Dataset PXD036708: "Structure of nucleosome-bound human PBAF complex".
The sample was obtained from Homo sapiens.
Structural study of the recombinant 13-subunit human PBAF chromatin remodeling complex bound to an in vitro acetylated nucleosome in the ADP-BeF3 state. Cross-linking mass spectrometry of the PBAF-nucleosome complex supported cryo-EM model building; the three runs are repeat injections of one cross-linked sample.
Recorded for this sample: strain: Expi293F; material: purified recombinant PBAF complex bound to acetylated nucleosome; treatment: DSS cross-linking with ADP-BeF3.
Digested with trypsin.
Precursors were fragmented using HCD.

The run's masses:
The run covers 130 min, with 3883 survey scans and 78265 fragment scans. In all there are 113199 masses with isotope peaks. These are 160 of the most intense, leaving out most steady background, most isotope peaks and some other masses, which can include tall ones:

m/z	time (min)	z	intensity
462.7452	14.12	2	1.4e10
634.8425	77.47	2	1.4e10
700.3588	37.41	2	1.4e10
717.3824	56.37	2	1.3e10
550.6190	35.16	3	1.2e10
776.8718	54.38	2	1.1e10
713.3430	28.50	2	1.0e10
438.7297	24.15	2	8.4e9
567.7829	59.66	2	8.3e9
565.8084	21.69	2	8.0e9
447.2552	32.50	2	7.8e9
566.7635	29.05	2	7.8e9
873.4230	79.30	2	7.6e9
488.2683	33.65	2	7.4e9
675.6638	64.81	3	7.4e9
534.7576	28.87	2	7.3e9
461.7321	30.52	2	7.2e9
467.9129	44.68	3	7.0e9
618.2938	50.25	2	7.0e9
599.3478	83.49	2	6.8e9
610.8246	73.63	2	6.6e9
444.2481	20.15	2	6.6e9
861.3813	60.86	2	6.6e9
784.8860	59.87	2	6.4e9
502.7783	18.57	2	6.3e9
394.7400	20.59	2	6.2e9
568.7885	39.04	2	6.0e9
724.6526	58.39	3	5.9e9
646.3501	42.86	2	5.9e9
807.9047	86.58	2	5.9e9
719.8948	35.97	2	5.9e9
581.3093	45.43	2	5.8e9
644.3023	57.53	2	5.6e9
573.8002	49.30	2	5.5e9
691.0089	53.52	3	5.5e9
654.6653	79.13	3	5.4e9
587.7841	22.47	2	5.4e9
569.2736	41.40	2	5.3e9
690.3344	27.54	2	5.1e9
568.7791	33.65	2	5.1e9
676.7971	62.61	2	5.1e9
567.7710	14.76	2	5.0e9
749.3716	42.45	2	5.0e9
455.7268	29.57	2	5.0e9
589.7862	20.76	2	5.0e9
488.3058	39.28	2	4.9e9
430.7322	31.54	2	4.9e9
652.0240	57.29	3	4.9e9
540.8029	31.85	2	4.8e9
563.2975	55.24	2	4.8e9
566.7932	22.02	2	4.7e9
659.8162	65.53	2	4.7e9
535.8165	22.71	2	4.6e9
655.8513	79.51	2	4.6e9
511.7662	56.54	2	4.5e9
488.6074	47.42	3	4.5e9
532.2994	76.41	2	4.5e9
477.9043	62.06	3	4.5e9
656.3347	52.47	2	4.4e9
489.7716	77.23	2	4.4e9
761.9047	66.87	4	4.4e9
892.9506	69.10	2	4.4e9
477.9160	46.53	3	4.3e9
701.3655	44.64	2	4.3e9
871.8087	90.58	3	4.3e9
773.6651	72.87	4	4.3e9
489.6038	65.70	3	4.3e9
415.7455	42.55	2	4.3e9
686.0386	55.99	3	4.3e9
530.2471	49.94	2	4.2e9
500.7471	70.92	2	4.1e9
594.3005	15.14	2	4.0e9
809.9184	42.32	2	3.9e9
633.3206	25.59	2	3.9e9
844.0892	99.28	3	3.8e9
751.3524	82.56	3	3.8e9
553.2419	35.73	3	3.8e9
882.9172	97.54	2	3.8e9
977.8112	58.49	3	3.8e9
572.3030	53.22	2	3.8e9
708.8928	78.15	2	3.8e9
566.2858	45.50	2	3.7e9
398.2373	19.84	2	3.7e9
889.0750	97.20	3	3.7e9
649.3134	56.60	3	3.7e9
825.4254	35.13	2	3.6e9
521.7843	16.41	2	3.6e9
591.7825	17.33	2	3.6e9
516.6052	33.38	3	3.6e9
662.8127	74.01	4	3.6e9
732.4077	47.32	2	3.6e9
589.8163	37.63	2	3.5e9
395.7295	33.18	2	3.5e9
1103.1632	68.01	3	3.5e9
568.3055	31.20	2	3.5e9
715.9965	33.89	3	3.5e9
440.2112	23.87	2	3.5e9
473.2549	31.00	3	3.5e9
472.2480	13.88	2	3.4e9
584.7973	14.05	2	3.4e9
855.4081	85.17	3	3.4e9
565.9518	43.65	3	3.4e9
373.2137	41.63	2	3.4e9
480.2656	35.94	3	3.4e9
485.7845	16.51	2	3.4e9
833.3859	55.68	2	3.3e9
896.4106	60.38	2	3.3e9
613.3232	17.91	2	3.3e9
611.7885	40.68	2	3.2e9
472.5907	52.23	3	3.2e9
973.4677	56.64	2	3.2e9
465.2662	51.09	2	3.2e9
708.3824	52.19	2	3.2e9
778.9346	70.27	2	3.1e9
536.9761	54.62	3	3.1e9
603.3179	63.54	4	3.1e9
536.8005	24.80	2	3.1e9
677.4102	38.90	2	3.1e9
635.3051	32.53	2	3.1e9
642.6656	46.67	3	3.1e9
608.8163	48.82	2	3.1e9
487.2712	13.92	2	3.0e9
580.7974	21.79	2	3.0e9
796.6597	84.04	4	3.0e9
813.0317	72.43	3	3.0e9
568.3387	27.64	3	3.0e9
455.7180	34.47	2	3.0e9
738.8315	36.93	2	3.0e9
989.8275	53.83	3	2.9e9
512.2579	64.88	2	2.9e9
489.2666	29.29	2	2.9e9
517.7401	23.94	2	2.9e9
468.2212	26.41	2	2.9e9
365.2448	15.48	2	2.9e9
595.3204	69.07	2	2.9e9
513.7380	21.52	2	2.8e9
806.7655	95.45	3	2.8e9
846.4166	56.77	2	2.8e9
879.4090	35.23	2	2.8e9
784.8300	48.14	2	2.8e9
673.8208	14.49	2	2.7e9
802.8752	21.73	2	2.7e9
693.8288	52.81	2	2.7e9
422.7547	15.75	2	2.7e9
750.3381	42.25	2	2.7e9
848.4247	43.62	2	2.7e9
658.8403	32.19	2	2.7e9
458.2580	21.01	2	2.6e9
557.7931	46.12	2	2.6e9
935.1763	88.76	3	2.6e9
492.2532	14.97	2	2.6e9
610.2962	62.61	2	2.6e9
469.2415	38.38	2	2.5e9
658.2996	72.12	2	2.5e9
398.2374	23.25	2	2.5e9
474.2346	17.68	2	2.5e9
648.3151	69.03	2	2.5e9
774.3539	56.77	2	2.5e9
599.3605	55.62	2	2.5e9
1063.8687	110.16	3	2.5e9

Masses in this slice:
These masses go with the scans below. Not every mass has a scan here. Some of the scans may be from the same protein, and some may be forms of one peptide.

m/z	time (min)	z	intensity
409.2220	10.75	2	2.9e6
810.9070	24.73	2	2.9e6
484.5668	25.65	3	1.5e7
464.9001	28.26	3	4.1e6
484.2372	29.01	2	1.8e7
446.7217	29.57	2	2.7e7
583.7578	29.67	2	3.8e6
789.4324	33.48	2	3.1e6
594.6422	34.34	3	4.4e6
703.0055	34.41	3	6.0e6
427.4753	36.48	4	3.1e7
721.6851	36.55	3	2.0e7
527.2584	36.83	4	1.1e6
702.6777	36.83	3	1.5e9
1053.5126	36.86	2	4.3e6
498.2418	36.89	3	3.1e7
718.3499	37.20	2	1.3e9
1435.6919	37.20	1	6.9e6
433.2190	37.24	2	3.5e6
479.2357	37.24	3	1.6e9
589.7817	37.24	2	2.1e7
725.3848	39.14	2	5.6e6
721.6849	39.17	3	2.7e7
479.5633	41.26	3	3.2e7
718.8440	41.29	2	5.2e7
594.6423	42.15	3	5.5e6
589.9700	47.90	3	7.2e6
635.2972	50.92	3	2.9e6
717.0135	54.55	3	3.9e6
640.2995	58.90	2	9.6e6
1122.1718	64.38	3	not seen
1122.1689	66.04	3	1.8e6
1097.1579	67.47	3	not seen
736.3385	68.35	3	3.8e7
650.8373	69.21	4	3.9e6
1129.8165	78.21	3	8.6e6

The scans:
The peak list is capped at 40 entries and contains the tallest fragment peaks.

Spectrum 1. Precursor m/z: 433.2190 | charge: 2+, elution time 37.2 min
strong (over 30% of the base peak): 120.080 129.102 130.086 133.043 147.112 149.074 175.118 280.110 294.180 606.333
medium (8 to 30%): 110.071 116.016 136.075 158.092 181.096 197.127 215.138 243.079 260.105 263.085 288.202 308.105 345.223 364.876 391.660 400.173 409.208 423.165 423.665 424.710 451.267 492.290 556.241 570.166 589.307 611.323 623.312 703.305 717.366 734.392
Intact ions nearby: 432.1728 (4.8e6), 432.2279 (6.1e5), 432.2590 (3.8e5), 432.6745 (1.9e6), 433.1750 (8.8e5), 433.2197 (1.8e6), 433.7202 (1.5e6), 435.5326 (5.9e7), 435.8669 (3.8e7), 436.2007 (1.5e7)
Best hit: MQNFGLR
Confidence: high, 99%
From: SWI/SNF complex subunit SMARCC2 (SMARCC2, Q8TAQ2)
Peak annotations: 120.08 (immonium F), 606.33 (y5), 175.12 (y1), 260.11 (b2), 734.39 (y6), 717.37 (y6-NH3), 345.22 (y3), 158.09 (y1-NH3), 424.71 (precursor-NH3++), 243.08 (b2-NH3), 492.29 (y4), 288.20 (y2), 589.31 (y5-NH3)

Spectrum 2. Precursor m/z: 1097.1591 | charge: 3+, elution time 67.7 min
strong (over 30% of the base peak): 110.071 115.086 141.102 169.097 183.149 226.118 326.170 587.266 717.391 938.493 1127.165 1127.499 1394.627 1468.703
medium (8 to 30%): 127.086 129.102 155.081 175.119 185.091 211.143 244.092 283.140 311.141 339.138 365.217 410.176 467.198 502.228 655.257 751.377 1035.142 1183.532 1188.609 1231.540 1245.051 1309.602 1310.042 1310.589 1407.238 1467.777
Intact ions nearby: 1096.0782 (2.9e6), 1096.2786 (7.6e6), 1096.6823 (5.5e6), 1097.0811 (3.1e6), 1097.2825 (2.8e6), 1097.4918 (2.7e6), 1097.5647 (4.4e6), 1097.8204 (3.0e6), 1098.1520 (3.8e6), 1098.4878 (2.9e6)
Best hit: not identified

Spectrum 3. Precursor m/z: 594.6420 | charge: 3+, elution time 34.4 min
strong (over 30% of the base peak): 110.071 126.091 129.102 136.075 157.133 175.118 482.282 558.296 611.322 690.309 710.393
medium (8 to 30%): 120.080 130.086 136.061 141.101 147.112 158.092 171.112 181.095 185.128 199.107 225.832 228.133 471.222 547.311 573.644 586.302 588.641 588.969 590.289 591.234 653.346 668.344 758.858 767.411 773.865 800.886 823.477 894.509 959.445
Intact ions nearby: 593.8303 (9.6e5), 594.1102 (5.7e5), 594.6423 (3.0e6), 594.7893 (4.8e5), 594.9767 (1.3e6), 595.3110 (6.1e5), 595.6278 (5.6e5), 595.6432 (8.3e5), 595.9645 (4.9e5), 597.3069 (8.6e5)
Best hit: M(ox)K(cam)EEVPTALVEAHVR
Confidence: very low, 35%
Alternatives: (cam)-M(ox)KEEVPTALVEAHVR, very low, 20%; M(ox)KE(cam)EVPTALVEAHVR, very low, 10%; M(ox)KEE(cam)VPTALVEAHVR, very low, 10%
Positional isomers that this scan does not fully resolve.
From: SWI/SNF complex subunit SMARCC2 (SMARCC2, Q8TAQ2), if the peptide is right
Peak annotations (top candidate): 110.07 (immonium H), 175.12 (y1), 157.13 (int. AL-CO), 710.39 (y6), 611.32 (y5), 690.31 (b5), 482.28 (y4), 185.13 (int. AL), 181.10 (int. PT-H2O), 588.97 (precursor-NH3+++), 823.48 (y7), 591.23 (b4), 588.64 (precursor-H2O+++), 894.51 (y8), 471.22 (b8-H2O++), 171.11 (int. PT-CO), 158.09 (y1-NH3), 199.11 (int. PT), 959.45 (b8), 586.30 (b10++)

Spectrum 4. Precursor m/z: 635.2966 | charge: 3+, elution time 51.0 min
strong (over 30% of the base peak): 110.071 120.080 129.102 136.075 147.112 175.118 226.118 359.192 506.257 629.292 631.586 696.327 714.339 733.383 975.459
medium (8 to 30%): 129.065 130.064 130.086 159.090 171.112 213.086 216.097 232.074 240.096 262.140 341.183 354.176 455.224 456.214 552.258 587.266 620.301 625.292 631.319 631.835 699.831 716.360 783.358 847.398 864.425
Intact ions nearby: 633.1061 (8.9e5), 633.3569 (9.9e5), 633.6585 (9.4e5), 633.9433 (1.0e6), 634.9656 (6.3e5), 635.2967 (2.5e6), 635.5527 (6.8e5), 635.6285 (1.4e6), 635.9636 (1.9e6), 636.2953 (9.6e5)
Best hit: TPQQTSASQQ(-nh3)MLNFPDK
Confidence: low, 40%
Alternatives: TPQQTSASQ(-nh3)QMLNFPDK, very low, 30%
Positional isomers that this scan does not fully resolve.
From: SWI/SNF complex subunit SMARCC2 (SMARCC2, Q8TAQ2), if the peptide is right
Peak annotations (top candidate): 359.19 (y3), 129.10 (y1-H2O), 120.08 (immonium F), 629.29 (precursor-H2O+++), 147.11 (y1), 714.34 (b7), 733.38 (y6), 975.46 (y8), 696.33 (b7-H2O), 226.12 (int. PQ), 506.26 (y4), 620.30 (y5), 130.09 (y1-NH3), 262.14 (y2), 216.10 (int. SQ), 213.09 (int. PD), 455.22 (b4), 864.43 (y7), 171.11 (a2), 552.26 (y9++), 240.10 (int. QQ(-nh3)), 783.36 (b8-H2O), 716.36 (y6-NH3), 587.27 (y10-NH3++), 341.18 (y3-H2O), 625.29 (b6-H2O), 847.40 (y7-NH3), 354.18 (int. PQQ)

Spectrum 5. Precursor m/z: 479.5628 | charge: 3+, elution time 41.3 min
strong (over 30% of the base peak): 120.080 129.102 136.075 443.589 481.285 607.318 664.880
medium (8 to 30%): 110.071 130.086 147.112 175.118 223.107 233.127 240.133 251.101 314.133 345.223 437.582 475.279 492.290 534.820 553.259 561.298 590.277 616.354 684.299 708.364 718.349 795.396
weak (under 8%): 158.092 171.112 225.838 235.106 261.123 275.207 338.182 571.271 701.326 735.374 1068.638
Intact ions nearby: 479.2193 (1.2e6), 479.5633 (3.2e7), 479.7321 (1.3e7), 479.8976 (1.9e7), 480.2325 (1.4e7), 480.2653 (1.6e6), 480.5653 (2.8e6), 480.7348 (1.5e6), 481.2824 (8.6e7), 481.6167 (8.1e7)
Compared with scan 1, this peptide measures about 571.24 Da heavier. Shared peaks include scan 1's y1, y3 and y4.
Best hit: EKPTDMQN(deam)FGLR
Confidence: high, 99%
From: SWI/SNF complex subunit SMARCC2 (SMARCC2, Q8TAQ2)
Peak annotations: 607.32 (y5), 120.08 (immonium F), 492.29 (y4), 345.22 (y3), 175.12 (y1), 553.26 (b5-H2O), 240.13 (b2-H2O), 314.13 (int. PTD), 718.35 (y6-NH3), 684.30 (b6-H2O), 590.28 (y10++), 735.37 (y6), 571.27 (b5), 158.09 (y1-NH3)

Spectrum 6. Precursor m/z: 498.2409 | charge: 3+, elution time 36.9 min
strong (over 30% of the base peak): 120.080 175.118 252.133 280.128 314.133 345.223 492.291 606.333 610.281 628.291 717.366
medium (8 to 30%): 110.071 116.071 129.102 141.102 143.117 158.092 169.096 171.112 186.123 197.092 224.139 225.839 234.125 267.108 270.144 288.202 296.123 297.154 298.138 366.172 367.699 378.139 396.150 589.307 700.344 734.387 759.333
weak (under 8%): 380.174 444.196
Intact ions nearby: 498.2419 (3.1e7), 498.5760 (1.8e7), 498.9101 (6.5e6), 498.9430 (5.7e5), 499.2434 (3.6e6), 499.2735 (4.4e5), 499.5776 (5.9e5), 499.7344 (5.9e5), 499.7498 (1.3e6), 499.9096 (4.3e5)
Against scan 5, this peptide measures about 56.03 Da heavier. Shared peaks include scan 5's y1, y3 and y4.
Best hit: (cam)-EKPTDMQNFGLR
Confidence: medium, 65%
Alternatives: EK(cam)PTDMQNFGLR, very low, 5%
Positional isomers that this scan does not fully resolve.
From: SWI/SNF complex subunit SMARCC2 (SMARCC2, Q8TAQ2), if the peptide is right
Peak annotations (top candidate): 606.33 (y5), 345.22 (y3), 120.08 (immonium F), 492.29 (y4), 628.29 (b5), 175.12 (y1), 717.37 (y6-NH3), 610.28 (b5-H2O), 314.13 (int. PTD), 734.39 (y6), 298.14 (b2-NH3), 589.31 (y5-NH3), 759.33 (b6), 158.09 (y1-NH3), 143.12 (int. GL-CO), 171.11 (int. GL), 288.20 (y2), 296.12 (int. PTD-H2O), 297.15 (b2-H2O), 367.70 (y6++), 444.20 (b7++), 380.17 (b6++)

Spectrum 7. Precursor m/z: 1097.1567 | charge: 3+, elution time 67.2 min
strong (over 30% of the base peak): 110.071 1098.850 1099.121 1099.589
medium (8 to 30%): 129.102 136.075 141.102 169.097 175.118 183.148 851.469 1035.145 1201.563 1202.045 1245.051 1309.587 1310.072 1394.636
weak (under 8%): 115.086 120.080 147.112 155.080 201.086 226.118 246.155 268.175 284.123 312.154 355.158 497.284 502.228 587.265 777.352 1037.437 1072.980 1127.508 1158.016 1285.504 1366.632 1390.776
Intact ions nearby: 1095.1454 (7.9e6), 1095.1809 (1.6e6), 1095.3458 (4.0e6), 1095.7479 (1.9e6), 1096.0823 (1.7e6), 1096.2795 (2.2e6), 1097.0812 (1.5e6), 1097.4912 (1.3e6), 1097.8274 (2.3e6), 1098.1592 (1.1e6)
Best hit: no peptide assigned

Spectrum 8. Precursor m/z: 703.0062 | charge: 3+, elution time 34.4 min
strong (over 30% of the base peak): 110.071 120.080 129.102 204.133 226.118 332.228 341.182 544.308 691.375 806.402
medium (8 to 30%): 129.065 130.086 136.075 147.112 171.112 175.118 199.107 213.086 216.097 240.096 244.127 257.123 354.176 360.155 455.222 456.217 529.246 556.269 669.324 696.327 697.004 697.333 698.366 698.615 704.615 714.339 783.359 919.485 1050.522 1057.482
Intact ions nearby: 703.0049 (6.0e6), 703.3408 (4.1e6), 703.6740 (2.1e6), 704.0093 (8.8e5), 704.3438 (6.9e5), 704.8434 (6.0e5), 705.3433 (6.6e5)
Best hit: TPQQTSASQQMLN(deam)FPDKGK
Confidence: high, 98%
From: SWI/SNF complex subunit SMARCC2 (SMARCC2, Q8TAQ2)
Peak annotations: 129.10 (y1-H2O), 544.31 (y5), 691.38 (y6), 120.08 (immonium F), 806.40 (y7), 341.18 (int. PDK), 332.23 (y3), 204.13 (y2), 226.12 (int. PQ), 697.33 (y12++), 919.49 (y8), 714.34 (b7), 213.09 (int. PD), 147.11 (y1), 171.11 (a2), 216.10 (int. SQ), 130.09 (y1-NH3), 455.22 (b4), 696.33 (b7-H2O), 1050.52 (y9), 199.11 (b2), 783.36 (b8-H2O), 354.18 (int. PQQ), 244.13 (int. DK), 360.16 (int. MLN(deam)), 669.32 (y18+++), 1057.48 (b10), 697.00 (precursor-H2O+++), 257.12 (int. QQ), 556.27 (b5)

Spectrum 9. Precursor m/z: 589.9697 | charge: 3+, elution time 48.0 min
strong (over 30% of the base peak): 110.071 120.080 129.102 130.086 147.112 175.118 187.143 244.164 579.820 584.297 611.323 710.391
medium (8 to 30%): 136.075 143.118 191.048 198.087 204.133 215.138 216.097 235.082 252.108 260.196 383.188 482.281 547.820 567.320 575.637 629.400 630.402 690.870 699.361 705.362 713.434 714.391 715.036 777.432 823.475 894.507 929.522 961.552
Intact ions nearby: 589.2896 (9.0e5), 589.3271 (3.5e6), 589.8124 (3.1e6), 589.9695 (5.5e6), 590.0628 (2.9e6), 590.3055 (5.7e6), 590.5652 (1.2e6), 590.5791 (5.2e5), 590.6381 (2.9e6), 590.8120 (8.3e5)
Best hit: (carb)-M(ox)KEEVPTALVEAHVR
Confidence: fairly high, 85%
From: SWI/SNF complex subunit SMARCC2 (SMARCC2, Q8TAQ2)
Peak annotations: 110.07 (immonium H), 175.12 (y1), 611.32 (y5), 710.39 (y6), 584.30 (precursor-NH3+++), 482.28 (y4), 823.48 (y7), 191.05 (b1), 894.51 (y8)

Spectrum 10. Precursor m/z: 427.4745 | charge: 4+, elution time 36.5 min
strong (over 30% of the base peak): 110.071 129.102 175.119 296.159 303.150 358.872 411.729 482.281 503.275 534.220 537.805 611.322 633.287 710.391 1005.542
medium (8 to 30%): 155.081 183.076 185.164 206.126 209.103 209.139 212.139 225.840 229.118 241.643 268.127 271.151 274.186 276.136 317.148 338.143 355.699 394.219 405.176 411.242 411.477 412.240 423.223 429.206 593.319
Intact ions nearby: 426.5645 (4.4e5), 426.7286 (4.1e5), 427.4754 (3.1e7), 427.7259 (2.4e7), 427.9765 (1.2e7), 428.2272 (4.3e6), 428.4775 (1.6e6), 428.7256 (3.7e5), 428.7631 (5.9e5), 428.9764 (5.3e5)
Compared with scan 9, this peptide measures about 61.02 Da lighter. Shared peaks include scan 9's y1, y4, y5 and y6.
Best hit: M(ox)KEEVPT(-h2o)ALVEAHVR
Confidence: fairly high, 85%
From: SWI/SNF complex subunit SMARCC2 (SMARCC2, Q8TAQ2)
Peak annotations: 611.32 (y5), 110.07 (immonium H), 534.22 (b4), 537.81 (y10++), 710.39 (y6), 482.28 (y4), 175.12 (y1), 358.87 (y10+++), 411.73 (precursor-CH4SO++++ isotope), 633.29 (b5), 274.19 (y2), 411.48 (precursor-CH4SO++++), 155.08 (int. T(-h2o)A), 405.18 (b3), 241.64 (y4++), 411.24 (y3), 412.24 (y7++), 276.14 (b2), 206.13 (y3++), 212.14 (b2-CH4SO), 423.22 (precursor-NH3++++), 229.12 (int. EV), 394.22 (y3-NH3), 355.70 (y6++), 338.14 (int. EAH), 209.10 (int. AH), 317.15 (b5++)

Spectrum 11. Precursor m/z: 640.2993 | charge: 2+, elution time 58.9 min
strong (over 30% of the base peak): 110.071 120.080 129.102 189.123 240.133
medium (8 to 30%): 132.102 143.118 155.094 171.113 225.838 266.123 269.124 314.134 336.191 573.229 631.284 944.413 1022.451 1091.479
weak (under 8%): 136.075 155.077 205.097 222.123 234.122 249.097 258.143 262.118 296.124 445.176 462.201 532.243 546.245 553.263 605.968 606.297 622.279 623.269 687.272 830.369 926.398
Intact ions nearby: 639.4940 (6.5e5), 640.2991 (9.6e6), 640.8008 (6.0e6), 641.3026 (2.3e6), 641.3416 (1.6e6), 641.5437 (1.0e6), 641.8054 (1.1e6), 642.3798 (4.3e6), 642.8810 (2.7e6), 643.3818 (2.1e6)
Best hit: EKPTDMQNFGL
Confidence: high, 99%
From: SWI/SNF complex subunit SMARCC2 (SMARCC2, Q8TAQ2)
Peak annotations: 120.08 (immonium F), 240.13 (b2-H2O), 189.12 (y2), 132.10 (y1), 314.13 (int. PTD), 1022.45 (y9), 944.41 (b8), 1091.48 (b9), 336.19 (y3), 171.11 (y2-H2O), 573.23 (int. PTDMQ), 258.14 (b2), 205.10 (int. FG), 234.12 (int. NF-CO), 926.40 (b8-H2O), 687.27 (int. PTDMQN), 830.37 (b7), 546.25 (b9++), 262.12 (int. NF), 296.12 (int. PTD-H2O), 445.18 (int. PTDM), 553.26 (b5-H2O)

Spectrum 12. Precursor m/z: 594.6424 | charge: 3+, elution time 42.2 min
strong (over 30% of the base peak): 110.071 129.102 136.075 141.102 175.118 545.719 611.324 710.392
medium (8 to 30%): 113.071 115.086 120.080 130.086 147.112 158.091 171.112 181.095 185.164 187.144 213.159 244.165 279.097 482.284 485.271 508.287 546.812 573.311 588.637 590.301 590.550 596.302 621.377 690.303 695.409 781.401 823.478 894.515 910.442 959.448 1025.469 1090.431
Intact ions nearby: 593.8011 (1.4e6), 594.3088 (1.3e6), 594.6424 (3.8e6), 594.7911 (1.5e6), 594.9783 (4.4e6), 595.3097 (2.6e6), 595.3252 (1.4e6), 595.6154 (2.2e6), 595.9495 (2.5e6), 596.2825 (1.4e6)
Best hit: M(ox)K(cam)EEVPTALVEAHVR
Confidence: very low, 35%
Alternatives: (cam)-M(ox)KEEVPTALVEAHVR, very low, 20%; M(ox)KE(cam)EVPTALVEAHVR, very low, 10%; M(ox)KEE(cam)VPTALVEAHVR, very low, 10%
Positional isomers that this scan does not fully resolve.
From: SWI/SNF complex subunit SMARCC2 (SMARCC2, Q8TAQ2), if the peptide is right
Peak annotations (top candidate): 110.07 (immonium H), 175.12 (y1), 611.32 (y5), 710.39 (y6), 482.28 (y4), 823.48 (y7), 588.64 (precursor-H2O+++), 894.52 (y8), 158.09 (y1-NH3), 573.31 (precursor-CH4SO+++), 959.45 (b8), 546.81 (y10++)

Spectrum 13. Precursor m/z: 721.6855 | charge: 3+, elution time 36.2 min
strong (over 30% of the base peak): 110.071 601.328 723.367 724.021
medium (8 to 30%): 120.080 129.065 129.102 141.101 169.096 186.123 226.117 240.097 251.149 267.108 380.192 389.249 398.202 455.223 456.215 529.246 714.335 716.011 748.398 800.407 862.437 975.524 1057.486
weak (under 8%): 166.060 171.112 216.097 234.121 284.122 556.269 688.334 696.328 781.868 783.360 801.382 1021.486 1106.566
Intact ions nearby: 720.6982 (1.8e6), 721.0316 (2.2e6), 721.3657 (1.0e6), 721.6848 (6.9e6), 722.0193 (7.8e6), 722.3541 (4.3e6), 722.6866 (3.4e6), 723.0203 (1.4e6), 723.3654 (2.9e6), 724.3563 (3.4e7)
Relative to scan 8, this peptide measures about 56.04 Da heavier. Shared peaks include scan 8's b4, b5, b7 and b10. Shifted by that mass: that scan's y7 to 862.44, y8 to 975.52, y9 to 1106.57.
Best hit: TPQQTSASQQMLNFPDK(cam)GK
Confidence: medium, 75%
From: SWI/SNF complex subunit SMARCC2 (SMARCC2, Q8TAQ2), if the peptide is right
Peak annotations: 601.33 (y5), 862.44 (y7), 389.25 (y3), 748.40 (y6), 129.10 (y1-H2O), 120.08 (immonium F), 975.52 (y8), 455.22 (b4), 714.34 (b7), 1057.49 (b10), 716.01 (precursor-NH3+++), 186.12 (y2-H2O), 398.20 (int. PDK(cam)), 1106.57 (y9), 171.11 (a2), 783.36 (b8-H2O), 801.38 (b8), 556.27 (b5), 696.33 (b7-H2O)

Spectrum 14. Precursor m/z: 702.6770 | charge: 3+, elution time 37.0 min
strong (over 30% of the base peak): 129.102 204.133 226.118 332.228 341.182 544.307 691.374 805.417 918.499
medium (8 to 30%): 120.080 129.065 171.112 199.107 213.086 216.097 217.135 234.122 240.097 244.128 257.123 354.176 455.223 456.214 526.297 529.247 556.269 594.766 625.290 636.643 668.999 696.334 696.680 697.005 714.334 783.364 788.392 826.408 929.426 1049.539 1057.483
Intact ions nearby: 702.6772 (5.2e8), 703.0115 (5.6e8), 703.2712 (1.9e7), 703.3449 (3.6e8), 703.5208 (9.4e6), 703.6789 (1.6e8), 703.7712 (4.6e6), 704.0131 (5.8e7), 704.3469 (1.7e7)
Compared with scan 8, the neutral mass is about 0.99 Da lighter. Shared peaks include scan 8's b4, b5, b7, b10, y2, y3, y5 and y6. Moved by the same mass, divided by the ion's charge: that scan's y7 to 805.42, y8 to 918.50, y9 to 1049.54, y18+++ to 669.00.
Best hit: TPQQTSASQQMLNFPDKGK
Confidence: fairly high, 95%
Alternatives: PTQQTSASQQMLNFPDKGK, very low, 5%
Two adjacent residues could be the other way round.
From: SWI/SNF complex subunit SMARCC2 (SMARCC2, Q8TAQ2)
Peak annotations (top candidate): 544.31 (y5), 129.10 (y1-H2O), 805.42 (y7), 332.23 (y3), 691.37 (y6), 341.18 (int. PDK), 918.50 (y8), 226.12 (int. PQ), 204.13 (y2), 455.22 (b4), 171.11 (a2), 1049.54 (y9), 669.00 (y18+++), 714.33 (b7), 120.08 (immonium F), 697.01 (precursor-NH3+++), 216.10 (int. SQ), 199.11 (b2), 354.18 (int. PQQ), 783.36 (b8-H2O), 1057.48 (b10), 636.64 (y17+++), 213.09 (int. PD), 826.41 (y15++), 696.33 (b7-H2O), 556.27 (b5), 696.68 (precursor-H2O+++), 257.12 (int. QQ), 929.43 (b9), 526.30 (y5-H2O), 625.29 (b6-H2O), 788.39 (y7-NH3), 244.13 (int. DK)

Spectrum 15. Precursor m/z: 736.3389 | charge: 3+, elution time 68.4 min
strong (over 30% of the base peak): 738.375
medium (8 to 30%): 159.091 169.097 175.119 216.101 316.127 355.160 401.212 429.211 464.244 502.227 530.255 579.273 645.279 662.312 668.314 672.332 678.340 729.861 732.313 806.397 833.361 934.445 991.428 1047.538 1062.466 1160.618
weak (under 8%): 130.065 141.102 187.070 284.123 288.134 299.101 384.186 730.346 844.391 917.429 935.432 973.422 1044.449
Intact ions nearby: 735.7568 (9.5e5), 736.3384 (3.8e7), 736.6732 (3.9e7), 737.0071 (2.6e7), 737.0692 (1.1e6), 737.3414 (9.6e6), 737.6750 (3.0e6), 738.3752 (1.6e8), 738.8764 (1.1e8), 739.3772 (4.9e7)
Best hit: ADPAFGLESSGIAGTTSDEPER
Confidence: high, 99%
From: SWI/SNF complex subunit SMARCC2 (SMARCC2, Q8TAQ2)
Peak annotations: 991.43 (y9), 732.31 (y6), 401.21 (y3), 530.26 (y4), 175.12 (y1), 833.36 (y7), 1062.47 (y10), 645.28 (y5), 579.27 (y11-H2O++), 502.23 (b5), 672.33 (b7), 355.16 (b4), 284.12 (b3), 384.19 (y3-NH3), 1044.45 (y10-H2O), 187.07 (b2), 973.42 (y9-H2O), 844.39 (y17-H2O++)

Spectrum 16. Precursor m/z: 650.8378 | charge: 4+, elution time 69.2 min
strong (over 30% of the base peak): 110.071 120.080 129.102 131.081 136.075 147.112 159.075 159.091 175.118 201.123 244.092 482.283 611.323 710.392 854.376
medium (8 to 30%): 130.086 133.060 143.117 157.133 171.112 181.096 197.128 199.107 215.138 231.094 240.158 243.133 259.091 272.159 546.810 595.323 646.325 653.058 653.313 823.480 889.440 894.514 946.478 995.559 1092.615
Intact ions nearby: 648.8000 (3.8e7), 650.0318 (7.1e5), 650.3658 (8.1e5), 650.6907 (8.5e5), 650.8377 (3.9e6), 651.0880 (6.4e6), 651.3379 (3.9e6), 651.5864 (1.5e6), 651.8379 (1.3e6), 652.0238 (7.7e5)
Compared with scan 9, the neutral mass is about 832.43 Da heavier. The peaks in common include that scan's y1, y4, y5, y6, y7 and y8.
Best hit: SALEEFSKMKEEVPTALVEAHVR
Confidence: fairly high, 90%
From: SWI/SNF complex subunit SMARCC2 (SMARCC2, Q8TAQ2)
Peak annotations: 110.07 (immonium H), 611.32 (y5), 120.08 (immonium F), 131.08 (a2), 175.12 (y1), 710.39 (y6), 482.28 (y4), 159.08 (b2), 171.11 (int. PT-CO), 1092.62 (y10), 243.13 (int. LE), 215.14 (int. LE-CO), 894.51 (y8), 546.81 (y10++), 181.10 (int. PT-H2O), 823.48 (y7), 259.09 (int. EE), 889.44 (b16++), 995.56 (y9), 272.16 (b3), 199.11 (int. PT), 197.13 (int. VP), 231.09 (int. EE-CO)

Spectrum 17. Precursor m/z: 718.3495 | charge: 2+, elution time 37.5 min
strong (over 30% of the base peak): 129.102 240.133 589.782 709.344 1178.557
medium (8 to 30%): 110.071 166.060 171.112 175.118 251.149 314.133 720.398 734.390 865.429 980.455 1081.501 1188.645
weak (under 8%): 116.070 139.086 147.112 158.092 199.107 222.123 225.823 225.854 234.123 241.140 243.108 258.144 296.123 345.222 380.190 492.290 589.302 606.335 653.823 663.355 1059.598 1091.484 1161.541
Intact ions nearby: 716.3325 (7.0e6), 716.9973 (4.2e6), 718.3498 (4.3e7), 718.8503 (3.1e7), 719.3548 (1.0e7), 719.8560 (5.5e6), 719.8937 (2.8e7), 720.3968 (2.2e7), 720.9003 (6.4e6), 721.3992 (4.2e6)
Against scan 5, this peptide measures about 0.98 Da lighter. The peaks in common include that scan's y1, y3 and y4. Shifted by that mass, divided by the ion's charge: that scan's y5 to 606.34, y6 to 734.39, y10++ to 589.78.
Best hit: EKPTDMQNFGLR
Confidence: high, 99%
From: SWI/SNF complex subunit SMARCC2 (SMARCC2, Q8TAQ2)
Peak annotations: 1178.56 (y10), 240.13 (b2-H2O), 709.34 (precursor-H2O++), 589.78 (y10++), 865.43 (y7), 1081.50 (y9), 980.46 (y8), 314.13 (int. PTD), 175.12 (y1), 171.11 (int. GL), 734.39 (y6), 606.34 (y5), 199.11 (int. PT), 345.22 (y3), 492.29 (y4), 653.82 (y11++), 296.12 (int. PTD-H2O), 258.14 (b2), 243.11 (int. QN), 1091.48 (b9), 158.09 (y1-NH3), 589.30 (y5-NH3)

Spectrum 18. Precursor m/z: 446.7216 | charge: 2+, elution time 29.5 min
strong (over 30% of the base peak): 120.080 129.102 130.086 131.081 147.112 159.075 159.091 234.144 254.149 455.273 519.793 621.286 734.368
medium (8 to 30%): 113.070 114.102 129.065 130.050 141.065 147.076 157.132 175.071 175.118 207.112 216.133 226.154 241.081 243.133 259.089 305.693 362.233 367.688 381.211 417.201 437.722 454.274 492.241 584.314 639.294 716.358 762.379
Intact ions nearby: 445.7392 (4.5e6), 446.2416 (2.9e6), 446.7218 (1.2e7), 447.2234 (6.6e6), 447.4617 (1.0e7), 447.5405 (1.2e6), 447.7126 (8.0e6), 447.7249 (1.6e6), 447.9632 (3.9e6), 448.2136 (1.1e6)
Best hit: SALEE(-h2o)FSK
Confidence: medium, 75%
Alternatives: SALE(-h2o)EFSK, very low, 10%
Positional isomers that this scan does not fully resolve.
From: SWI/SNF complex subunit SMARCC2 (SMARCC2, Q8TAQ2)
Peak annotations (top candidate): 129.10 (y1-H2O), 131.08 (a2), 120.08 (immonium F), 254.15 (b3-H2O), 159.08 (b2), 621.29 (y5), 734.37 (y6), 147.11 (y1), 234.14 (y2), 130.09 (y1-NH3), 716.36 (y6-H2O), 367.69 (y6++), 216.13 (y2-H2O), 381.21 (y3), 492.24 (y4), 437.72 (precursor-H2O++), 241.08 (int. EE(-h2o)), 243.13 (int. LE), 141.07 (b2-H2O)

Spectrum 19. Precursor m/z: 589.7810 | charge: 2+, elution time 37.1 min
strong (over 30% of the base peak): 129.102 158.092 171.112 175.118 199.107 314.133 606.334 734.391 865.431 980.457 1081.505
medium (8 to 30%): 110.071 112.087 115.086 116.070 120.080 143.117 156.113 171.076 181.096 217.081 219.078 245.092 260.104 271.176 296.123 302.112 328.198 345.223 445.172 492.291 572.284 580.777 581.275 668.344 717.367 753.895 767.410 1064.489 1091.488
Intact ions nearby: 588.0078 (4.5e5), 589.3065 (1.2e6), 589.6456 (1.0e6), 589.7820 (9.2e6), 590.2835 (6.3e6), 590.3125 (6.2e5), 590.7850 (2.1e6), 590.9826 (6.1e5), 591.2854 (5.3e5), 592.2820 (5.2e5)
Compared with scan 17, this peptide measures about 257.14 Da lighter. Shared peaks include that scan's y1, y3, y4, y5, y6, y7, y8 and y9.
Best hit: PTDMQNFGLR
Confidence: high, 99%
From: SWI/SNF complex subunit SMARCC2 (SMARCC2, Q8TAQ2)
Peak annotations: 980.46 (y8), 175.12 (y1), 1081.51 (y9), 171.11 (a2), 865.43 (y7), 314.13 (b3), 199.11 (b2), 734.39 (y6), 158.09 (y1-NH3), 606.33 (y5), 120.08 (immonium F), 296.12 (b3-H2O), 492.29 (y4), 345.22 (y3), 581.28 (precursor-H2O++ isotope), 271.18 (y2-NH3), 181.10 (b2-H2O), 580.78 (precursor-H2O++), 112.09 (immonium R-NH3), 717.37 (y6-NH3), 328.20 (y3-NH3), 260.10 (int. MQ), 217.08 (int. TD), 445.17 (b4)

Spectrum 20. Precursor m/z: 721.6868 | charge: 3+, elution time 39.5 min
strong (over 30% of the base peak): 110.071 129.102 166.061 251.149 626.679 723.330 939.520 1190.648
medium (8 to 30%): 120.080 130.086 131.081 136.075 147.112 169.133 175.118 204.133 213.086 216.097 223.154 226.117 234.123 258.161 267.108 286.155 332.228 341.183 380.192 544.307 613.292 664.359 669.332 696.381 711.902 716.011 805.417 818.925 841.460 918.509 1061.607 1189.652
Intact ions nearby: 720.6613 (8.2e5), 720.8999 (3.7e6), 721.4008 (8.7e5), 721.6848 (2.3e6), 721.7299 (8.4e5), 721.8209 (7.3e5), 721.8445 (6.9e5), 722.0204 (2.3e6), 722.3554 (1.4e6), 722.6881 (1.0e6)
Best hit: (cam)-TPQQTSASQQMLNFPDKGK
Confidence: very low, 35%
From: SWI/SNF complex subunit SMARCC2 (SMARCC2, Q8TAQ2), if the peptide is right
Peak annotations: 129.10 (y1-H2O), 544.31 (y5), 147.11 (y1), 120.08 (immonium F), 130.09 (y1-NH3), 131.08 (a1), 204.13 (y2), 805.42 (y7), 716.01 (precursor-NH3+++), 918.51 (y8), 332.23 (y3), 613.29 (b5)

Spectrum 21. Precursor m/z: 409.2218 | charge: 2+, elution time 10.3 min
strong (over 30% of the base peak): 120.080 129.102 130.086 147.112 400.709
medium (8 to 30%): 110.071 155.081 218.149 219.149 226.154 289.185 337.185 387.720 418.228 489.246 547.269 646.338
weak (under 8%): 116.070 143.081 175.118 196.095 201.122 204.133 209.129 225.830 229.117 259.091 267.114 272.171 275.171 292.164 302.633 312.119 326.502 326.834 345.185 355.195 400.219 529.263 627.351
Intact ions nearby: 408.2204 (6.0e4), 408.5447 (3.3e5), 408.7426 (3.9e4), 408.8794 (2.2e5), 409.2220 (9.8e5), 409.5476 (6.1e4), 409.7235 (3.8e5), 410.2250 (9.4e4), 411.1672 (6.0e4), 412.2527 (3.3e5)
Best hit: (carb)-KVEEAAK
Confidence: fairly high, 85%
From: SWI/SNF complex subunit SMARCC2 (SMARCC2, Q8TAQ2)
Peak annotations: 129.10 (y1-H2O), 400.71 (precursor-NH3++), 147.11 (y1), 130.09 (y1-NH3), 646.34 (y6), 547.27 (y5), 218.15 (y2), 418.23 (y4), 289.19 (y3), 229.12 (int. VE), 400.22 (b3), 201.12 (y2-NH3), 529.26 (b4), 143.08 (int. AA), 259.09 (int. EE)

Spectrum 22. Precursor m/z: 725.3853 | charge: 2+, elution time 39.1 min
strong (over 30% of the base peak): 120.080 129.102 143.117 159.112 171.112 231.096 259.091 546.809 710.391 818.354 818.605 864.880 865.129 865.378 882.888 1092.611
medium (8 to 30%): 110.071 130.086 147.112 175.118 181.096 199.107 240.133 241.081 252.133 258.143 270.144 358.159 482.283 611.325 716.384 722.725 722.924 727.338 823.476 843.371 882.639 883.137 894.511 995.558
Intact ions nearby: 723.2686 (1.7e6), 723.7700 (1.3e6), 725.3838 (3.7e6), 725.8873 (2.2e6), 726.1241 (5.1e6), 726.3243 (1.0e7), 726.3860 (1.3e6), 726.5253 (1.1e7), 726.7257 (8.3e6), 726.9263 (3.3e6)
Compared with scan 16, this peptide measures about 1150.57 Da lighter. The peaks in common include that scan's y4, y5, y6, y7, y8, y9, y10 and y10++.
Best hit: EEVPTALVEAHVR
Confidence: high, 99%
From: SWI/SNF complex subunit SMARCC2 (SMARCC2, Q8TAQ2)
Peak annotations: 1092.61 (y10), 259.09 (b2), 546.81 (y10++), 231.10 (a2), 710.39 (y6), 611.33 (y5), 716.38 (precursor-H2O++), 823.48 (y7), 482.28 (y4), 894.51 (y8), 241.08 (b2-H2O), 110.07 (immonium H), 995.56 (y9), 270.14 (int. PTA), 175.12 (y1), 252.13 (int. PTA-H2O), 358.16 (b3)

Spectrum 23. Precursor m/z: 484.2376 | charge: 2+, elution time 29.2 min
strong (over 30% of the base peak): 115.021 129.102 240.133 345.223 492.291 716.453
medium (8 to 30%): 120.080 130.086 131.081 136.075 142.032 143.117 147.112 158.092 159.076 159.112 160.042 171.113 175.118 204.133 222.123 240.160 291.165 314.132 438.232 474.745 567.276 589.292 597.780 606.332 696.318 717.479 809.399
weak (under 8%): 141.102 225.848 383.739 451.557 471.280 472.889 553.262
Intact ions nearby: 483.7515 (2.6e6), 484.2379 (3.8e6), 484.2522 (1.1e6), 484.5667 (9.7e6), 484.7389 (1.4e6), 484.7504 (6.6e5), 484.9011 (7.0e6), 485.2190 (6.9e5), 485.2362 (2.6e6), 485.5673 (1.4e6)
Best hit: unidentified

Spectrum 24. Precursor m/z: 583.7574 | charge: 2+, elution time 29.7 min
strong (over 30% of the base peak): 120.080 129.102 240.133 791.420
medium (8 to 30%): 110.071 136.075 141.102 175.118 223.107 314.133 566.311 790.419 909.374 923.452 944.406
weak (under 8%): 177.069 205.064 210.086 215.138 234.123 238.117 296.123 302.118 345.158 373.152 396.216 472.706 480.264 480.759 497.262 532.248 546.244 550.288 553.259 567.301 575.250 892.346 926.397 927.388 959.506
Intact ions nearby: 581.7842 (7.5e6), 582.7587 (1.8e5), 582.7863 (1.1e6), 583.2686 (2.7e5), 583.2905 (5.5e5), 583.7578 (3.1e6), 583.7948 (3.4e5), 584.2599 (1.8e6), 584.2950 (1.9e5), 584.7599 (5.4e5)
Relative to scan 11, the neutral mass is about 113.08 Da lighter. The peaks in common include that scan's b8 and b9++. Shifted by that mass: scan 11's y3 to 223.11 (y2 here), y9 to 909.37 (y8 here).
Best hit: EKPTDMQNFG
Confidence: medium, 65%
From: SWI/SNF complex subunit SMARCC2 (SMARCC2, Q8TAQ2), if the peptide is right
Peak annotations: 120.08 (immonium F), 240.13 (b2-H2O), 314.13 (int. PTD), 223.11 (y2), 909.37 (y8), 944.41 (b8), 553.26 (b5-H2O), 927.39 (b8-NH3), 575.25 (precursor-NH3++), 546.24 (b9++), 926.40 (b8-H2O), 296.12 (int. PTD-H2O), 892.35 (y8-NH3), 472.71 (b8++)

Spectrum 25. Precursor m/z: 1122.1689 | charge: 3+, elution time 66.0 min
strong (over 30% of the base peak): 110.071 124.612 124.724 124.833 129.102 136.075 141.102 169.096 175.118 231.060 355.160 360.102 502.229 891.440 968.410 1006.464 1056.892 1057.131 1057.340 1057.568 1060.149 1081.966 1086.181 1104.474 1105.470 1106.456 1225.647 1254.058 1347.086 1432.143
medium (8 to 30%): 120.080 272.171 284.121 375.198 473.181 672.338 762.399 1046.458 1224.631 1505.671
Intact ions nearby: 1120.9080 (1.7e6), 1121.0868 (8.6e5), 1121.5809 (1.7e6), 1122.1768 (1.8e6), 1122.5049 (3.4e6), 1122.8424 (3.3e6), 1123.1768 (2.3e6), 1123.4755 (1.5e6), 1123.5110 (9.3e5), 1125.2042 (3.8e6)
Best hit: ADPAFGLE(cam)SSGIAGTTSDEPERIEESGNDEAR
Confidence: low, 40%
From: SWI/SNF complex subunit SMARCC2 (SMARCC2, Q8TAQ2), if the peptide is right
Peak annotations: 175.12 (y1), 1432.14 (y27++), 1060.15 (y30+++), 1254.06 (y24++), 1347.09 (y25++), 502.23 (b5), 1081.97 (y20++), 355.16 (b4), 672.34 (b7), 1046.46 (y19++), 120.08 (immonium F), 284.12 (b3), 1505.67 (y28++), 375.20 (y3)

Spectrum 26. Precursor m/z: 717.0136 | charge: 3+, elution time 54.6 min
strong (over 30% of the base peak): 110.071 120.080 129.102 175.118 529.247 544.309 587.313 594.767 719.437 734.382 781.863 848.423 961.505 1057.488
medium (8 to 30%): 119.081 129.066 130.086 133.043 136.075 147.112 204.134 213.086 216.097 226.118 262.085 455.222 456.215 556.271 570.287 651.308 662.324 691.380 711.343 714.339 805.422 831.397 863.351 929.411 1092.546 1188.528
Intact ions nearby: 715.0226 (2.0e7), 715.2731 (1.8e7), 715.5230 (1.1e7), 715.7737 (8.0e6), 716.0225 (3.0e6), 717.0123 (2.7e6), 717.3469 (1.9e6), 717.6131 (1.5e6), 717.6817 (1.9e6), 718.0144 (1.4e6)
Against scan 14, this peptide measures about 43.01 Da heavier. The peaks in common include that scan's b4, b5, b7, b10 and y2. Shifted by that mass: that scan's y5 to 587.31, y6 to 734.38, y7 to 848.42, y8 to 961.51, y9 to 1092.55.
Best hit: TPQQTSASQQMLNFPDK(carb)GK
Confidence: fairly high, 90%
From: SWI/SNF complex subunit SMARCC2 (SMARCC2, Q8TAQ2)
Peak annotations: 120.08 (immonium F), 587.31 (y5), 848.42 (y7), 129.10 (y1-H2O), 1057.49 (b10), 961.51 (y8), 734.38 (y6), 714.34 (b7), 204.13 (y2), 147.11 (y1), 570.29 (y5-NH3), 226.12 (int. PQ), 556.27 (b5), 216.10 (int. SQ), 455.22 (b4), 831.40 (y7-NH3), 130.09 (y1-NH3), 711.34 (precursor-NH3+++), 1188.53 (b11), 1092.55 (y9), 213.09 (int. PD)

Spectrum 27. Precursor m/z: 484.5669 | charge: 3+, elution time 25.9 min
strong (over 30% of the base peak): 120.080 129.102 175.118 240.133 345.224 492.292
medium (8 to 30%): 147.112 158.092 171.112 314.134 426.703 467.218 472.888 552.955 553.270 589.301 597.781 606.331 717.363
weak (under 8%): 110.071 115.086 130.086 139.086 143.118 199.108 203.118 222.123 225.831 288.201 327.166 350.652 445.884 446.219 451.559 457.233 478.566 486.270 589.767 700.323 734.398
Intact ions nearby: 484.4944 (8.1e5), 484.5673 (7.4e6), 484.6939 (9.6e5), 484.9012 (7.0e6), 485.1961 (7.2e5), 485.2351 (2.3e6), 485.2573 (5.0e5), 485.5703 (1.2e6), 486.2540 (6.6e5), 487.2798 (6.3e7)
Relative to scan 17, the neutral mass is about 15.99 Da heavier. The peaks in common include scan 17's y1, y3, y4, y5 and y6. Shifted by that mass, divided by the ion's charge: that scan's y10++ to 597.78.
Best hit: EKPTDM(ox)QNFGLR
Confidence: high, 99%
From: SWI/SNF complex subunit SMARCC2 (SMARCC2, Q8TAQ2)
Peak annotations: 240.13 (b2-H2O), 345.22 (y3), 492.29 (y4), 120.08 (immonium F), 175.12 (y1), 606.33 (y5), 597.78 (y10++), 717.36 (y6-NH3), 314.13 (int. PTD), 171.11 (int. GL), 158.09 (y1-NH3), 288.20 (y2), 199.11 (int. PT), 478.57 (precursor-H2O+++), 734.40 (y6), 350.65 (b6-H2O++), 143.12 (int. GL-CO)

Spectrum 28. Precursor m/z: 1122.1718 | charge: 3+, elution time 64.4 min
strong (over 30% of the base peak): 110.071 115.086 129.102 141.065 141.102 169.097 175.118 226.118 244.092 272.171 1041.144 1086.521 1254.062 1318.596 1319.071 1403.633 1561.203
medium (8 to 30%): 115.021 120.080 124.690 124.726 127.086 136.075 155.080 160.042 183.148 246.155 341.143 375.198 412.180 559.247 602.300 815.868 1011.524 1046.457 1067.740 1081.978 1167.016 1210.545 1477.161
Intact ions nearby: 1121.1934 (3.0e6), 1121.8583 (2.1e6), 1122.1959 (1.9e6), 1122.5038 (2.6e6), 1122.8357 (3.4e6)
Best hit: (cam)-ADPAFGLESSGIAGTTSDEPERIEESGNDEAR
Confidence: very low, 35%
From: SWI/SNF complex subunit SMARCC2 (SMARCC2, Q8TAQ2), if the peptide is right
Peak annotations: 244.09 (b2), 1041.14 (y30+++), 1403.63 (y27++), 175.12 (y1), 1561.20 (y30++), 1318.60 (y25++), 1254.06 (y24++), 1477.16 (y28++), 375.20 (y3), 1046.46 (y19++), 1081.98 (y20++), 246.16 (y2), 412.18 (b4), 559.25 (b5), 1167.02 (y22++), 1210.55 (y23++), 815.87 (y14++), 120.08 (immonium F), 341.14 (b3)

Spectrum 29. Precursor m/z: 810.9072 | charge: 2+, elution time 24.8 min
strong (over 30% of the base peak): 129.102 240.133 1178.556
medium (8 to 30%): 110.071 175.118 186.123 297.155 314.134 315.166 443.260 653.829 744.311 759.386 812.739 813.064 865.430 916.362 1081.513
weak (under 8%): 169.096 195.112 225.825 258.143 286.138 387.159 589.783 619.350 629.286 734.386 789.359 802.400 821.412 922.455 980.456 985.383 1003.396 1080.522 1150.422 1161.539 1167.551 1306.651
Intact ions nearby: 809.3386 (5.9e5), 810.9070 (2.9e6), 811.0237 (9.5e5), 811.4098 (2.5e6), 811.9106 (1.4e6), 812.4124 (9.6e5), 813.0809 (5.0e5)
Relative to scan 17, the neutral mass is about 185.12 Da heavier. Recurring here: scan 17's y1, y6, y7, y8, y9, y10, y10++ and y11++. Shifted by that mass: that scan's b2 to 443.26 (b4 here).
Best hit: GKEKPTDMQNFGLR
Confidence: high, 99%
From: SWI/SNF complex subunit SMARCC2 (SMARCC2, Q8TAQ2)
Peak annotations: 1178.56 (y10), 240.13 (int. KE-H2O), 186.12 (b2), 865.43 (y7), 315.17 (b3), 175.12 (y1), 297.16 (b3-H2O), 1081.51 (y9), 443.26 (b4), 314.13 (int. PTD), 653.83 (y11++), 980.46 (y8), 734.39 (y6), 1306.65 (y11), 258.14 (int. KE), 1161.54 (y10-NH3), 589.78 (y10++), 169.10 (b2-NH3), 802.40 (precursor-NH3++)

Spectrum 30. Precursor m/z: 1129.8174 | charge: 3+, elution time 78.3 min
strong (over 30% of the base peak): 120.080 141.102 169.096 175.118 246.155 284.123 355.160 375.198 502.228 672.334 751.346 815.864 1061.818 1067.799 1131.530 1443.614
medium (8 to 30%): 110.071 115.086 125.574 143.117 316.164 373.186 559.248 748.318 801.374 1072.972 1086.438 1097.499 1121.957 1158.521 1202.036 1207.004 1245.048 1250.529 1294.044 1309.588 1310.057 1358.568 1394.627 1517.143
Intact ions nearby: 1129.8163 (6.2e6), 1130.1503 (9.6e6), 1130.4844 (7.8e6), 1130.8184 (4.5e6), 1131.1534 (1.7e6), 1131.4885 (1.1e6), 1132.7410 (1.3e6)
Against scan 15, the neutral mass is about 1180.44 Da heavier. Shared peaks include that scan's b3, b4, b5, b7 and y1.
Best hit: ADPAFGLESSGIAGTTS(ph)DEPERIEESGNDEAR
Confidence: medium, 70%
Alternatives: ADPAFGLESSGIAGTT(ph)SDEPERIEESGNDEAR, very low, 15%; ADPAFGLESSGIAGT(ph)TSDEPERIEESGNDEAR, very low, 15%
Positional isomers that this scan does not fully resolve.
From: SWI/SNF complex subunit SMARCC2 (SMARCC2, Q8TAQ2)
Peak annotations (top candidate): 1067.80 (y30+++), 169.10 (int. PA), 141.10 (int. PA-CO), 502.23 (b5), 175.12 (y1), 375.20 (y3), 1443.61 (y27++), 284.12 (b3), 355.16 (b4), 246.16 (y2), 751.35 (y13++), 815.86 (y14++), 120.08 (immonium F), 672.33 (b7), 1121.96 (y20++), 1294.04 (y24++), 801.37 (b8), 1086.44 (y19++), 1394.63 (y27-H3PO4++), 316.16 (int. PAF), 559.25 (b6), 1245.05 (y24-H3PO4++), 748.32 (y7), 1207.00 (y22++), 1358.57 (y25++), 1250.53 (y23++), 373.19 (int. PAFG), 1072.97 (y20-H3PO4++), 1517.14 (y28++)

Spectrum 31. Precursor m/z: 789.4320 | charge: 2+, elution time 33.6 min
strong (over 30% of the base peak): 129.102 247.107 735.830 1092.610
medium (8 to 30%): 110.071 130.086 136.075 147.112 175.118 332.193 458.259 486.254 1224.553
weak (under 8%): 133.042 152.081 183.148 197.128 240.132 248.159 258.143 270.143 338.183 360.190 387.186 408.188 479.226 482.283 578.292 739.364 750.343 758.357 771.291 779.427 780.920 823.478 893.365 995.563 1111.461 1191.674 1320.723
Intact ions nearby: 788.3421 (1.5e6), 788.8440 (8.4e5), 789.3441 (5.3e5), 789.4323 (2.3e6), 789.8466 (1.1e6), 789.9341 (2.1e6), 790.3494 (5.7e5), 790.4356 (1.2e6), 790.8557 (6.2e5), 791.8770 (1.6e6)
Against scan 22, this peptide measures about 128.09 Da heavier. Shared peaks include that scan's y1, y4, y7, y9 and y10. Moved by the same mass: scan 22's b2 to 387.19 (b3 here), b3 to 486.25 (b4 here).
Best hit: KEEVPTALVEAHVR
Confidence: high, 99%
From: SWI/SNF complex subunit SMARCC2 (SMARCC2, Q8TAQ2)
Peak annotations: 1092.61 (y10), 110.07 (immonium H), 175.12 (y1), 486.25 (b4), 458.26 (a4), 240.13 (b2-H2O), 258.14 (b2), 482.28 (y4), 387.19 (b3), 1191.67 (y11), 1320.72 (y12), 823.48 (y7), 995.56 (y9), 780.92 (precursor-NH3++), 270.14 (int. PTA)

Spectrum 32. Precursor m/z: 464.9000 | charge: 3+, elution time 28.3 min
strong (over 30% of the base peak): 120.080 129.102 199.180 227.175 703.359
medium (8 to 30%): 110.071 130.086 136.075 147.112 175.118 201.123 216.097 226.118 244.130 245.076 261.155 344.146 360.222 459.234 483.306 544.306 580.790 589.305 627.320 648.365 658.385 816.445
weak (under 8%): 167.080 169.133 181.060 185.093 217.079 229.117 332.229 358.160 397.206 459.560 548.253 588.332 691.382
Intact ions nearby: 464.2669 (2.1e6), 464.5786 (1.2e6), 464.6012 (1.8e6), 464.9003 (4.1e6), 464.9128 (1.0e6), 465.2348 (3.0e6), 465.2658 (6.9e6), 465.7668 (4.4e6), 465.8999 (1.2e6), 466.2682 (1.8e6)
Against scan 14, the neutral mass is about 713.33 Da lighter. Shared peaks include scan 14's y3, y5 and y6. Shifted by that mass: that scan's b9 to 216.10 (b2 here).
Best hit: SQQMLNFPDKGK
Confidence: fairly high, 85%
From: SWI/SNF complex subunit SMARCC2 (SMARCC2, Q8TAQ2)
Peak annotations: 129.10 (y1-H2O), 120.08 (immonium F), 147.11 (y1), 589.31 (y10++), 216.10 (b2), 544.31 (y5), 580.79 (y10-NH3++), 130.09 (y1-NH3), 459.23 (precursor-NH3+++), 332.23 (y3), 691.38 (y6)

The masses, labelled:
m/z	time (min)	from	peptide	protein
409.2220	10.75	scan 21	(carb)-KVEEAAK	SMARCC2
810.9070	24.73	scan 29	GKEKPTDMQNFGLR	SMARCC2
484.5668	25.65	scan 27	EKPTDM(ox)QNFGLR	SMARCC2
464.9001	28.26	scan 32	SQQMLNFPDKGK	SMARCC2
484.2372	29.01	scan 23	unassigned	-
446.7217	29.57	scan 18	SALEE(-h2o)FSK (site uncertain)	SMARCC2
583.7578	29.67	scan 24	EKPTDMQNFG (uncertain)	SMARCC2, if the peptide is right
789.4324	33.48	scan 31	KEEVPTALVEAHVR	SMARCC2
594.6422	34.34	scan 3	M(ox)K(cam)EEVPTALVEAHVR (only a guess)	SMARCC2, if the peptide is right
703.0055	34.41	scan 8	TPQQTSASQQMLN(deam)FPDKGK	SMARCC2
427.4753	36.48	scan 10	M(ox)KEEVPT(-h2o)ALVEAHVR	SMARCC2
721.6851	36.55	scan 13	TPQQTSASQQMLNFPDK(cam)GK (uncertain)	SMARCC2, if the peptide is right
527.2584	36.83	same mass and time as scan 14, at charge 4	TPQQTSASQQMLNFPDKGK	SMARCC2
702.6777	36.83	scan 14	TPQQTSASQQMLNFPDKGK	SMARCC2
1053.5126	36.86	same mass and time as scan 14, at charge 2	TPQQTSASQQMLNFPDKGK	SMARCC2
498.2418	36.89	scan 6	(cam)-EKPTDMQNFGLR (uncertain)	SMARCC2, if the peptide is right
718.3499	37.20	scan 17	EKPTDMQNFGLR	SMARCC2
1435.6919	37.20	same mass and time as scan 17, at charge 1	EKPTDMQNFGLR	SMARCC2
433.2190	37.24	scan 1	MQNFGLR	SMARCC2
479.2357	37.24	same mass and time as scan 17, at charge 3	EKPTDMQNFGLR	SMARCC2
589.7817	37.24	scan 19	PTDMQNFGLR	SMARCC2
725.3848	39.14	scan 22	EEVPTALVEAHVR	SMARCC2
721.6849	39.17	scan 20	(cam)-TPQQTSASQQMLNFPDKGK (only a guess)	SMARCC2, if the peptide is right
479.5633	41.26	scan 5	EKPTDMQN(deam)FGLR	SMARCC2
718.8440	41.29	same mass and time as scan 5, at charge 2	EKPTDMQN(deam)FGLR	SMARCC2
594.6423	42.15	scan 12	M(ox)K(cam)EEVPTALVEAHVR (only a guess)	SMARCC2, if the peptide is right
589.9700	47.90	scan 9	(carb)-M(ox)KEEVPTALVEAHVR	SMARCC2
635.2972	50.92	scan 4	TPQQTSASQQ(-nh3)MLNFPDK (only a guess)	SMARCC2, if the peptide is right
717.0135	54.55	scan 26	TPQQTSASQQMLNFPDK(carb)GK	SMARCC2
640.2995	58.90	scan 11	EKPTDMQNFGL	SMARCC2
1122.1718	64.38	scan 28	(cam)-ADPAFGLESSGIAGTTSDEPERIEESGNDEAR (only a guess)	SMARCC2, if the peptide is right
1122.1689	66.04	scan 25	ADPAFGLE(cam)SSGIAGTTSDEPERIEESGNDEAR (only a guess)	SMARCC2, if the peptide is right
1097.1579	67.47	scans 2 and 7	unassigned	-
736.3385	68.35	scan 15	ADPAFGLESSGIAGTTSDEPER	SMARCC2
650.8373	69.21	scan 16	SALEEFSKMKEEVPTALVEAHVR	SMARCC2
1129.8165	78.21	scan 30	ADPAFGLESSGIAGTTS(ph)DEPERIEESGNDEAR (site uncertain)	SMARCC2

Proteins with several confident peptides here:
- Scans 1, 5, 8, 9, 10, 11, 14, 15, 16, 17, 18, 19, 21, 22, 26, 27, 29, 30, 31 and 32: 15 peptides of SWI/SNF complex subunit SMARCC2 (SMARCC2, Q8TAQ2). These scans cover residues 548-578, 695-724 and 729-760 of its 1214 residues. Scans 3, 4, 6, 12, 13, 20, 24, 25 and 28 may belong here too.